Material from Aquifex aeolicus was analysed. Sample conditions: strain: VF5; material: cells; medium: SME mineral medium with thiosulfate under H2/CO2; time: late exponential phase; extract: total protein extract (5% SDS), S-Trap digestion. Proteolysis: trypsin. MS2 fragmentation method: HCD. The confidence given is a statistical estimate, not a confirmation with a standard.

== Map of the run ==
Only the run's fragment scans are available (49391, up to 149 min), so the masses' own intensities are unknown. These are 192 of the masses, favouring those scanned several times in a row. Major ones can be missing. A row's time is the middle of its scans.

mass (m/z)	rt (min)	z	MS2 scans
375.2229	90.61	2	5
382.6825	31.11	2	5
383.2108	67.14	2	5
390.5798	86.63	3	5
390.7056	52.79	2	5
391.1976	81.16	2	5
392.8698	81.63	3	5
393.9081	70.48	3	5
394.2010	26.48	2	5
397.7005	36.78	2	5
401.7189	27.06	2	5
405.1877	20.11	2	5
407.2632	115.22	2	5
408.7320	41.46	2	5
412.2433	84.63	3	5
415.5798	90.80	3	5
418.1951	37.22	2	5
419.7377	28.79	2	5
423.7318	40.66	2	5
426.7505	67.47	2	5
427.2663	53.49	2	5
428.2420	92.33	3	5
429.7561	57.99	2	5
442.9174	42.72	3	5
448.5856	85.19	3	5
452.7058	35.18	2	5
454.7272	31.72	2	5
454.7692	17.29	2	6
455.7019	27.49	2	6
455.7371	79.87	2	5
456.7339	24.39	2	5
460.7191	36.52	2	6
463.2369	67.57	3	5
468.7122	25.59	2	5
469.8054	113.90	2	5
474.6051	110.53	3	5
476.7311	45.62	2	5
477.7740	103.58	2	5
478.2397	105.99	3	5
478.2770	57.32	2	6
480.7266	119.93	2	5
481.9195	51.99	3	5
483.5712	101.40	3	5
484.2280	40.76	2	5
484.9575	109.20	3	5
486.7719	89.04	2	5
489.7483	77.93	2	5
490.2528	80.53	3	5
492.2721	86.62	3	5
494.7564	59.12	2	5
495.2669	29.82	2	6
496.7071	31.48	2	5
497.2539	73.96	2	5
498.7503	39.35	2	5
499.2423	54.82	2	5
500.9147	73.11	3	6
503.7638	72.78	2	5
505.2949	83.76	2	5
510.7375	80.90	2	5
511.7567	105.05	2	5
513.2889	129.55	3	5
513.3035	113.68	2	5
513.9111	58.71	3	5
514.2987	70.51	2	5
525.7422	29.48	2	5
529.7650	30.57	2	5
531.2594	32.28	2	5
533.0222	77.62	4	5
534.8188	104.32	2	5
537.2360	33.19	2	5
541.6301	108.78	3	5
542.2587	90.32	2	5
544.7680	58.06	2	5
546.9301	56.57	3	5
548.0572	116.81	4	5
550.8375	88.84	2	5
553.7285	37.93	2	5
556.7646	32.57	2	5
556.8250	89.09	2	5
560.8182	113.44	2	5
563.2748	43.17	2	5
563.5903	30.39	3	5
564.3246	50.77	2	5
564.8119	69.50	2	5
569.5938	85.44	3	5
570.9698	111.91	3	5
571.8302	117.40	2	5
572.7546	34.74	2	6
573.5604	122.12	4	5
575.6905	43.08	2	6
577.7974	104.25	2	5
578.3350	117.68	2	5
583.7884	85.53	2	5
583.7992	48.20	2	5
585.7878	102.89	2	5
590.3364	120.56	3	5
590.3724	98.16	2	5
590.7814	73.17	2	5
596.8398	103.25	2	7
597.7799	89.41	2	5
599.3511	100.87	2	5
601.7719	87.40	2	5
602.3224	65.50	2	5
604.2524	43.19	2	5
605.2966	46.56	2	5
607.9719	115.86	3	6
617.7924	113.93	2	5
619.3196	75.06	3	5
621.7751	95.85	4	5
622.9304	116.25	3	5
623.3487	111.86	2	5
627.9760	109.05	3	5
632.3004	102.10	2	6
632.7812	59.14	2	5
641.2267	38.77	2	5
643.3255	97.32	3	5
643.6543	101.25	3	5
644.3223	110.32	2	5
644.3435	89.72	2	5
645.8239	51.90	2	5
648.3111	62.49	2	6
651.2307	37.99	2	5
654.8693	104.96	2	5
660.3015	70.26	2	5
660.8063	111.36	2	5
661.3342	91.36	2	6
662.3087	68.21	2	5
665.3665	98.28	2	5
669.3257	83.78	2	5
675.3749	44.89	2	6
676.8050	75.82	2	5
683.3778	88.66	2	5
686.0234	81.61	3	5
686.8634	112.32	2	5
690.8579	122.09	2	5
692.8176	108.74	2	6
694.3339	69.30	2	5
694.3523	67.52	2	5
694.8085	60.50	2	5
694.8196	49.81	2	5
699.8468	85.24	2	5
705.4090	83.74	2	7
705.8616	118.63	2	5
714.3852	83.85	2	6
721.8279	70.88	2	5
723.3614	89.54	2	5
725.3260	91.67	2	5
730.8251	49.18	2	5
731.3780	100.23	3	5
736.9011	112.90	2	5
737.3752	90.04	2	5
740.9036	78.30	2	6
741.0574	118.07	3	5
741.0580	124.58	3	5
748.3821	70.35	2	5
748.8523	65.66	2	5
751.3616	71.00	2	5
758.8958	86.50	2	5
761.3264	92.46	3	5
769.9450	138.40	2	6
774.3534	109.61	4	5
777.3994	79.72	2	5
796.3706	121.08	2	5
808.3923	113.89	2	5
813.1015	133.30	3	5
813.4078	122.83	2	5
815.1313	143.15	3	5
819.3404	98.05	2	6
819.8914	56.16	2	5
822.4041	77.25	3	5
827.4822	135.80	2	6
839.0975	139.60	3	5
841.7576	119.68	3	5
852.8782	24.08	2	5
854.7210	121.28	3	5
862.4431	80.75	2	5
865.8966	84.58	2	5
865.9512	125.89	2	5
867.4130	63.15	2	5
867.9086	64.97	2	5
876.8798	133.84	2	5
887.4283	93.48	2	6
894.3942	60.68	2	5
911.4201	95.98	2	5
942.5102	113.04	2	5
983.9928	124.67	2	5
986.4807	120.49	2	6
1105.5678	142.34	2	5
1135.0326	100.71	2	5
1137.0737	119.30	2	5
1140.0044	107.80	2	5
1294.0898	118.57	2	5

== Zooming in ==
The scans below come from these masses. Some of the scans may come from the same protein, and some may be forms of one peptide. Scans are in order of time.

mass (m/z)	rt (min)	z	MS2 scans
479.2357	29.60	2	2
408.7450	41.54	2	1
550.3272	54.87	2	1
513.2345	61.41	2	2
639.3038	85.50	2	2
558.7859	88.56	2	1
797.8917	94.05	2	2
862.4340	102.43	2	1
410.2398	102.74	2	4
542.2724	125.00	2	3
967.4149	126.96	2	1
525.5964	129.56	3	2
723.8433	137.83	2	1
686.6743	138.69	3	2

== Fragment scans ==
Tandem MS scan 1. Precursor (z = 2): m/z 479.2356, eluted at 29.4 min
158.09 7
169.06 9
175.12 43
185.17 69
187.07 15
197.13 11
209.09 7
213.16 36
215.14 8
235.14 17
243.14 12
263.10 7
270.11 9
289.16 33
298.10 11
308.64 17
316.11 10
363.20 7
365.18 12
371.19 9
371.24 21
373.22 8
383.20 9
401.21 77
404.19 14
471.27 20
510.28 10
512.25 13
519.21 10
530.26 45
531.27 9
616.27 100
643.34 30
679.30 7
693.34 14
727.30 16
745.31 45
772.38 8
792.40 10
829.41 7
Match: VLEPDDNR [confident, 99%]
From: O-methyltransferase (omt, O67476)
Explained peaks: 616.27 -> y5, 185.17 -> a2, 745.31 -> y6, 175.12 -> y1, 213.16 -> b2, 289.16 -> y2, 308.64 -> y5++, 727.30 -> y6-H2O, 404.19 -> y3, 243.14 -> int(LE), 519.21 -> y4, 215.14 -> int(LE-CO), 158.09 -> y1-NH3

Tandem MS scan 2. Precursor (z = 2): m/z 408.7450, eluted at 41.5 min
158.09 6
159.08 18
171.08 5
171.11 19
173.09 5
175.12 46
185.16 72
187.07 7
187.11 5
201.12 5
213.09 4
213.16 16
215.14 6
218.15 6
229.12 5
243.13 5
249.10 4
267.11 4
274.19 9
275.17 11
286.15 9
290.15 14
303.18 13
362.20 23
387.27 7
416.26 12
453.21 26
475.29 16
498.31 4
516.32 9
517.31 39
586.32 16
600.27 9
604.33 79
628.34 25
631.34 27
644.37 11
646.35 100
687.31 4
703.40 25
Match: LVEISGAK [confident, 99%]
From: O-methyltransferase (omt, O67476)
Explained peaks: 604.33 -> y6, 185.16 -> a2, 703.40 -> y7, 362.20 -> y4, 475.29 -> y5, 213.16 -> b2, 586.32 -> y6-H2O, 275.17 -> y3, 218.15 -> y2, 173.09 -> y4-NH3++, 201.12 -> y2-NH3

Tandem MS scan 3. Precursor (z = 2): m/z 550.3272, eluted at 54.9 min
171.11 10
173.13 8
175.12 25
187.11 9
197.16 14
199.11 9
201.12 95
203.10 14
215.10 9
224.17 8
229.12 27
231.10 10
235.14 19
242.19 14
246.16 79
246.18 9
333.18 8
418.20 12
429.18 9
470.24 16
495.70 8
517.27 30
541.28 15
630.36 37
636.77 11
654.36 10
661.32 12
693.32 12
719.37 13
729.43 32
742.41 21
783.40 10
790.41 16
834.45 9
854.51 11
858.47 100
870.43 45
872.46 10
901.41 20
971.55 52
Match: KIEVIVGDAR [confident, 99%]
From: O-methyltransferase (omt, O67476)
Explained peaks: 858.47 -> y8, 246.16 -> y2, 971.55 -> y9, 630.36 -> y6, 729.43 -> y7, 517.27 -> y5, 175.12 -> y1, 242.19 -> b2, 418.20 -> y4, 854.51 -> b8, 224.17 -> b2-H2O
Probably co-isolated: DLSELAHGEK [z=2] - 229.12 -> b2, 333.18 -> y3, 470.24 -> y4, 541.28 -> y5, 654.36 -> y6, 783.40 -> y7, 870.43 -> y8

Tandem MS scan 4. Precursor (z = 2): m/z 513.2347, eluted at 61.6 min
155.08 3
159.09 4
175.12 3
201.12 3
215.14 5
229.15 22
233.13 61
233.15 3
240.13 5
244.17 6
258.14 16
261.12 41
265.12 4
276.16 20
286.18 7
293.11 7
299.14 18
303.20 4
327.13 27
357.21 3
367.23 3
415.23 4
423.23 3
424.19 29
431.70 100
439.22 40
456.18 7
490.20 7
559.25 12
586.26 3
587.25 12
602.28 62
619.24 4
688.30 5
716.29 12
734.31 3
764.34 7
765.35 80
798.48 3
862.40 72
Match: YPYYYEK [confident, 99%]
From: O-methyltransferase (omt, O67476)
Explained peaks: 431.70 -> y6++, 765.35 -> y5, 862.40 -> y6, 602.28 -> y4, 233.13 -> a2, 261.12 -> b2, 439.22 -> y3, 424.19 -> b3, 327.13 -> int(YY), 276.16 -> y2, 299.14 -> int(YY-CO), 258.14 -> y2-H2O, 716.29 -> int(PYYYE), 559.25 -> a4, 587.25 -> b4, 293.11 -> int(YE), 456.18 -> int(YYE), 490.20 -> int(YYY), 619.24 -> int(YYYE), 265.12 -> int(YE-CO)

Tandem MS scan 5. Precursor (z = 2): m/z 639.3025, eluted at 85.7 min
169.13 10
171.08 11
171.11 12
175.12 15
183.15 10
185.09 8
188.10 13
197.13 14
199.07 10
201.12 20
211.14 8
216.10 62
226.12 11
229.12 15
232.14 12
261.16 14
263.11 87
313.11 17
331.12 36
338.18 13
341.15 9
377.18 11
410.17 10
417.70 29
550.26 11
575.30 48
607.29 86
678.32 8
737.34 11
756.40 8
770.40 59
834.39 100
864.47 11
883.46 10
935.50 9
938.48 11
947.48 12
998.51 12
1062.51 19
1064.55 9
Match: NTDLPQMM[+15.9949]VGR [tentative, 50%]; alternatively NTDLPQM[+15.9949]MVGR [tentative, 50%]
Positional isomers that this scan does not fully resolve.
From: O-methyltransferase (omt, O67476)
Explained peaks, taking the likeliest candidate: 834.39 -> y7, 216.10 -> b2, 770.40 -> y7-CH4SO, 331.12 -> b3, 417.70 -> y7++, 1062.51 -> y9, 313.11 -> b3-H2O, 175.12 -> y1, 188.10 -> a2, 947.48 -> y8, 998.51 -> y9-CH4SO, 232.14 -> y2, 737.34 -> y6, 199.07 -> b2-NH3

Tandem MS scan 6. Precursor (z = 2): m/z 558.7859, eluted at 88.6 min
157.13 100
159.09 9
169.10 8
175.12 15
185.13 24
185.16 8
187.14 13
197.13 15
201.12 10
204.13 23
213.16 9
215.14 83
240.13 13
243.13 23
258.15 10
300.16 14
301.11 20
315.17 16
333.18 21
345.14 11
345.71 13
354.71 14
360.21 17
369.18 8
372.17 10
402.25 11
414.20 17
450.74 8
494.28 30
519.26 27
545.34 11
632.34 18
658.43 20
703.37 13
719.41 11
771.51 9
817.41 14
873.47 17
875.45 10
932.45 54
Match: AIDNALWEGK [confident, 99%]
From: O-methyltransferase (omt, O67476)
Explained peaks: 157.13 -> a2, 932.45 -> y8, 519.26 -> y4, 185.13 -> b2, 204.13 -> y2, 333.18 -> y3, 301.11 -> int(DNA), 632.34 -> y5, 414.20 -> b4, 315.17 -> y3-H2O, 817.41 -> y7, 300.16 -> b3, 703.37 -> y6, 159.09 -> Imm-W

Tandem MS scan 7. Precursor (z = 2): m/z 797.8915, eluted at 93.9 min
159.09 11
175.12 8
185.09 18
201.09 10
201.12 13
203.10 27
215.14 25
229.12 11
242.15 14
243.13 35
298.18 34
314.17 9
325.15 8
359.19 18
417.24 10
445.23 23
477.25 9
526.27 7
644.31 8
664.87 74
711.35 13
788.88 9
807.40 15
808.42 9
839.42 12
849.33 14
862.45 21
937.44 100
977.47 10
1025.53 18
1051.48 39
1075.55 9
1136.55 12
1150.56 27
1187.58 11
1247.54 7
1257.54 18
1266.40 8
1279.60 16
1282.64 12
Match: TTIEVNPEYAQMAK [confident, 99%]
From: O-methyltransferase (omt, O67476)
Explained peaks: 937.44 -> y8, 1051.48 -> y9, 243.13 -> int(IE), 298.18 -> b3-H2O, 1150.56 -> y10, 203.10 -> b2, 215.14 -> int(TI), 445.23 -> b4, 185.09 -> b2-H2O, 1279.60 -> y11, 711.35 -> y6, 201.12 -> y2-NH3, 229.12 -> int(EV), 477.25 -> y4

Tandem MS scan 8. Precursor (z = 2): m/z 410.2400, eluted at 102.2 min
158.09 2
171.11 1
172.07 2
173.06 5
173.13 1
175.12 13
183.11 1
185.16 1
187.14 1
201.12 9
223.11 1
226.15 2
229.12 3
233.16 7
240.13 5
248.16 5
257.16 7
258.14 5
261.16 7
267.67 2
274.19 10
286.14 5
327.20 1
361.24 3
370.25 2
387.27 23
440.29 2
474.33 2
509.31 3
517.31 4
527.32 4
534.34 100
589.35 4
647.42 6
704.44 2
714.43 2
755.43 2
Match: DGIFLVR [confident, 99%]
From: O-methyltransferase (omt, O67476)
Explained peaks: 534.34 -> y4, 387.27 -> y3, 175.12 -> y1, 274.19 -> y2, 261.16 -> int(IF), 257.16 -> y2-NH3, 233.16 -> int(IF-CO), 647.42 -> y5, 286.14 -> b3, 258.14 -> a3, 173.06 -> b2, 517.31 -> y4-NH3, 267.67 -> y4++, 704.44 -> y6, 158.09 -> y1-NH3, 370.25 -> y3-NH3, 171.11 -> int(GI)

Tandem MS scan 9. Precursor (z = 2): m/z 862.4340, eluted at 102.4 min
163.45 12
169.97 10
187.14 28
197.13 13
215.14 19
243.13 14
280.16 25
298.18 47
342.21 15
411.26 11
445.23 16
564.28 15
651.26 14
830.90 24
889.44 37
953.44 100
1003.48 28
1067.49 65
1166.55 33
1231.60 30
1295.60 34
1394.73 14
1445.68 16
Match: LTTIEVNPEYAQM[+15.9949]AK [confident, 99%]
From: O-methyltransferase (omt, O67476)
Explained peaks: 953.44 -> y8, 1067.49 -> y9, 298.18 -> b3-H2O, 889.44 -> y8-CH4SO, 1295.60 -> y11, 1166.55 -> y10, 1231.60 -> y11-CH4SO, 187.14 -> a2, 215.14 -> b2, 445.23 -> int(TTIE), 342.21 -> int(IEV), 564.28 -> y5, 243.13 -> int(IE), 197.13 -> b2-H2O, 411.26 -> b4-H2O

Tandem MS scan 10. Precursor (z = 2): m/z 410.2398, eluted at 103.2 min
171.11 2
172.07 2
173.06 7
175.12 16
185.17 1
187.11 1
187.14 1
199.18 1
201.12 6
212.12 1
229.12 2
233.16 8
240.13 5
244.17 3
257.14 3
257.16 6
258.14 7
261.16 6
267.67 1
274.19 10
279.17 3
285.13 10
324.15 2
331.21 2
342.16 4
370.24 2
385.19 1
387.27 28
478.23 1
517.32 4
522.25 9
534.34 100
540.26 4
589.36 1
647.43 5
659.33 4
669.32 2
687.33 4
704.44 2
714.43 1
Same precursor as scan 8. Recurring here: scan 8's b2, y1, y2, y3, y4, y4++, y5 and y6.
Match: DGIFLVR [confident, 99%]
From: O-methyltransferase (omt, O67476)
Explained peaks: 534.34 -> y4, 387.27 -> y3, 175.12 -> y1, 274.19 -> y2, 233.16 -> int(IF-CO), 173.06 -> b2, 258.14 -> a3, 257.16 -> y2-NH3, 261.16 -> int(IF), 647.43 -> y5, 517.32 -> y4-NH3, 171.11 -> int(GI), 370.24 -> y3-NH3, 704.44 -> y6, 267.67 -> y4++

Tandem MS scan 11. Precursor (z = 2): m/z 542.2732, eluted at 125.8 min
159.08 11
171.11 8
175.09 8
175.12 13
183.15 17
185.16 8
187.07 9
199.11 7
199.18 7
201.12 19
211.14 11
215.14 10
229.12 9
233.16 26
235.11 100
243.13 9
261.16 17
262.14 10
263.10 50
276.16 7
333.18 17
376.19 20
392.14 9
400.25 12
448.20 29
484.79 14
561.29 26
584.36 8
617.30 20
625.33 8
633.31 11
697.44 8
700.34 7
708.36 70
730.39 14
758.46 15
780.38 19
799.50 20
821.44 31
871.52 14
Match: DFIFIDADK [confident, 99%]
From: O-methyltransferase (omt, O67476)
Explained peaks: 235.11 -> a2, 708.36 -> y6, 263.10 -> b2, 821.44 -> y7, 448.20 -> y4, 233.16 -> int(FI-CO), 561.29 -> y5, 376.19 -> b3, 201.12 -> int(ID-CO), 333.18 -> y3, 261.16 -> int(FI), 159.08 -> int(DA-CO), 262.14 -> y2, 187.07 -> int(DA), 229.12 -> int(ID)

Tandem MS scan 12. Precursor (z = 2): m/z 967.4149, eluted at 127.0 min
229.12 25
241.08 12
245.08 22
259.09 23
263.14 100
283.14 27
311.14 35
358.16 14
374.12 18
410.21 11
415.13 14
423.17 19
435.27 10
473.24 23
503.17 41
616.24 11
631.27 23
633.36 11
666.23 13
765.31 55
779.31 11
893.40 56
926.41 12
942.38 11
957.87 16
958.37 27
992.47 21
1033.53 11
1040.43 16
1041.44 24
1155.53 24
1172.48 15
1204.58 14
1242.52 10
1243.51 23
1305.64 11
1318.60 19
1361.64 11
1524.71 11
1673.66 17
Match: no confident match

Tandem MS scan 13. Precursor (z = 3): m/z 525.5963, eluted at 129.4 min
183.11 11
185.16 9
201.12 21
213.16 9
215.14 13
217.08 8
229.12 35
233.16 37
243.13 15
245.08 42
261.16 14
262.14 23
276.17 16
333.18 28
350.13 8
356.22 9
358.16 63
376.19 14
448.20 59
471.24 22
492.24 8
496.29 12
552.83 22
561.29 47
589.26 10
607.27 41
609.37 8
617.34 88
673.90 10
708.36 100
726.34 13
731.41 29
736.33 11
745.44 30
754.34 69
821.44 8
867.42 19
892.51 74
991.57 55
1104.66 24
Relative to scan 11, the neutral mass is about 491.24 Da heavier. Recurring here: that scan's y2, y3, y4, y5, y6 and y7. Shifted by that mass: that scan's b2 to 754.34 (b6 here), b3 to 867.42 (b7 here).
Match: KESFDFIFIDADK [confident, 99%]
From: O-methyltransferase (omt, O67476)
Explained peaks: 708.36 -> y6, 754.34 -> b6, 448.20 -> y4, 561.29 -> y5, 607.27 -> b5, 333.18 -> y3, 262.14 -> y2, 867.42 -> b7, 376.19 -> int(DFI), 726.34 -> a6, 736.33 -> b6-H2O, 589.26 -> b5-H2O, 821.44 -> y7, 492.24 -> b4, 350.13 -> int(SFD)
Probably co-isolated: IDEIIVFKPLTMR [z=3] - 229.12 -> b2, 358.16 -> b3, 471.24 -> b4, 617.34 -> y5, 745.44 -> y6, 892.51 -> y7, 991.57 -> y8, 1104.66 -> y9

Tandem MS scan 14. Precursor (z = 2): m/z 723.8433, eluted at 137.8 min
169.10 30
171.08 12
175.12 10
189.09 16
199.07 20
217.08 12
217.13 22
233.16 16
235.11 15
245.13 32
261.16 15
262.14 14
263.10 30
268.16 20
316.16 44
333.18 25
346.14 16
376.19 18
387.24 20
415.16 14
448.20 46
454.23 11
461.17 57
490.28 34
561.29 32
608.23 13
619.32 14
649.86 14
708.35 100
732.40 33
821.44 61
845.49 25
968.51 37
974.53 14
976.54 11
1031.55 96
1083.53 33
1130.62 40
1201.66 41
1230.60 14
Relative to scan 13, this peptide measures about 128.10 Da lighter. The peaks in common include scan 13's y2, y3, y4, y5, y6 and y7.
Match: ESFDFIFIDADK [confident, 99%]
From: O-methyltransferase (omt, O67476)
Explained peaks: 708.35 -> y6, 821.44 -> y7, 461.17 -> b4-H2O, 448.20 -> y4, 968.51 -> y8, 1083.53 -> y9, 561.29 -> y5, 263.10 -> int(FD), 333.18 -> y3, 199.07 -> b2-H2O, 376.19 -> int(DFI), 346.14 -> b3-H2O, 189.09 -> a2, 233.16 -> int(FI-CO), 261.16 -> int(FI), 235.11 -> int(SF), 1230.60 -> y10, 262.14 -> y2, 608.23 -> b5-H2O, 217.08 -> b2

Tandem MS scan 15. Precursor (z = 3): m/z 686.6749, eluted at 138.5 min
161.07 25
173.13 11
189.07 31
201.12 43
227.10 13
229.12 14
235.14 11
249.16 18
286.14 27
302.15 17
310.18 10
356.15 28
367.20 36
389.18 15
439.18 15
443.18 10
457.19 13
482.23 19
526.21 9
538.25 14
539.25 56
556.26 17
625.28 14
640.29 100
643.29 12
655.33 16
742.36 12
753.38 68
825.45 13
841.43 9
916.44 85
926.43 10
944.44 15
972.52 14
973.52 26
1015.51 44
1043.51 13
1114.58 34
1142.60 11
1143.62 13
Match: GMISPEETVVVYITGN[+0.9840]GYK [confident, 99%]
From: Threonine synthase (thrC1, O66864)
Explained peaks: 640.29 -> y6, 916.44 -> y8, 753.38 -> y7, 539.25 -> y5, 1015.51 -> y9, 201.12 -> int(IS), 367.20 -> y3, 1114.58 -> y10, 189.07 -> b2, 356.15 -> int(PEE), 161.07 -> a2, 482.23 -> y4, 302.15 -> b3, 556.26 -> int(PEETV), 655.33 -> int(PEETVV), 389.18 -> b4, 944.44 -> b9, 227.10 -> int(PE), 457.19 -> int(PEET), 1043.51 -> b10, 173.13 -> int(IS-CO), 926.43 -> b9-H2O, 443.18 -> int(SPEE), 310.18 -> y2

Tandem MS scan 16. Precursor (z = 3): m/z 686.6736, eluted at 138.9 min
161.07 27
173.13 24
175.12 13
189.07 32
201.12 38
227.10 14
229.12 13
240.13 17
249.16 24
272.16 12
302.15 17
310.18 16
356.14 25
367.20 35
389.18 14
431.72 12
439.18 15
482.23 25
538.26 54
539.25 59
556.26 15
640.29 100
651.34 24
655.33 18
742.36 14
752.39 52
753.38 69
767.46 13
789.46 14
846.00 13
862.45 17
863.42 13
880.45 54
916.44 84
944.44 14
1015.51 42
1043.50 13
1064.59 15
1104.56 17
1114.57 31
Same precursor as scan 15 and at about the same time. Shared peaks include that scan's y3, y4, y5, y6, y7, y8, y9 and y10.
Match: GMISPEETVVVYITGN[+0.9840]GYK [confident, 99%]
From: Threonine synthase (thrC1, O66864)
Explained peaks: 640.29 -> y6, 916.44 -> y8, 753.38 -> y7, 539.25 -> y5, 1015.51 -> y9, 201.12 -> int(IS), 367.20 -> y3, 189.07 -> b2, 1114.57 -> y10, 161.07 -> a2, 482.23 -> y4, 356.14 -> int(PEE), 173.13 -> int(IS-CO), 655.33 -> int(PEETVV), 302.15 -> b3, 310.18 -> y2, 556.26 -> int(PEETV), 389.18 -> b4, 227.10 -> int(PE), 944.44 -> b9, 1043.50 -> b10, 272.16 -> int(ITG)

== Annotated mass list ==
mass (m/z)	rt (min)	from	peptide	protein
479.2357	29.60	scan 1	VLEPDDNR	omt
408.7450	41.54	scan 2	LVEISGAK	omt
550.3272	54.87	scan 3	KIEVIVGDAR	omt
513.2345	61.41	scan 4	YPYYYEK	omt
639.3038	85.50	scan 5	NTDLPQMM[+15.9949]VGR (site uncertain)	omt
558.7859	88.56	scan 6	AIDNALWEGK	omt
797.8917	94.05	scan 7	TTIEVNPEYAQMAK	omt
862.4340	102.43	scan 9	LTTIEVNPEYAQM[+15.9949]AK	omt
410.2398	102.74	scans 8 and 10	DGIFLVR	omt
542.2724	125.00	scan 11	DFIFIDADK	omt
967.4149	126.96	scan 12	unknown	-
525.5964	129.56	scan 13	KESFDFIFIDADK	omt
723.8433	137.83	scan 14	ESFDFIFIDADK	omt
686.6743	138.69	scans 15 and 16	GMISPEETVVVYITGN[+0.9840]GYK	thrC1

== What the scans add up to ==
- Scans 1, 2, 3, 4, 5, 6, 7, 8, 9, 10, 11, 13 and 14: 12 peptides of O-methyltransferase (omt, O67476). These scans cover residues 34-44, 53-60, 86-100, 111-120, 128-140, 143-149, 161-178 and 204-210 of its 212 residues.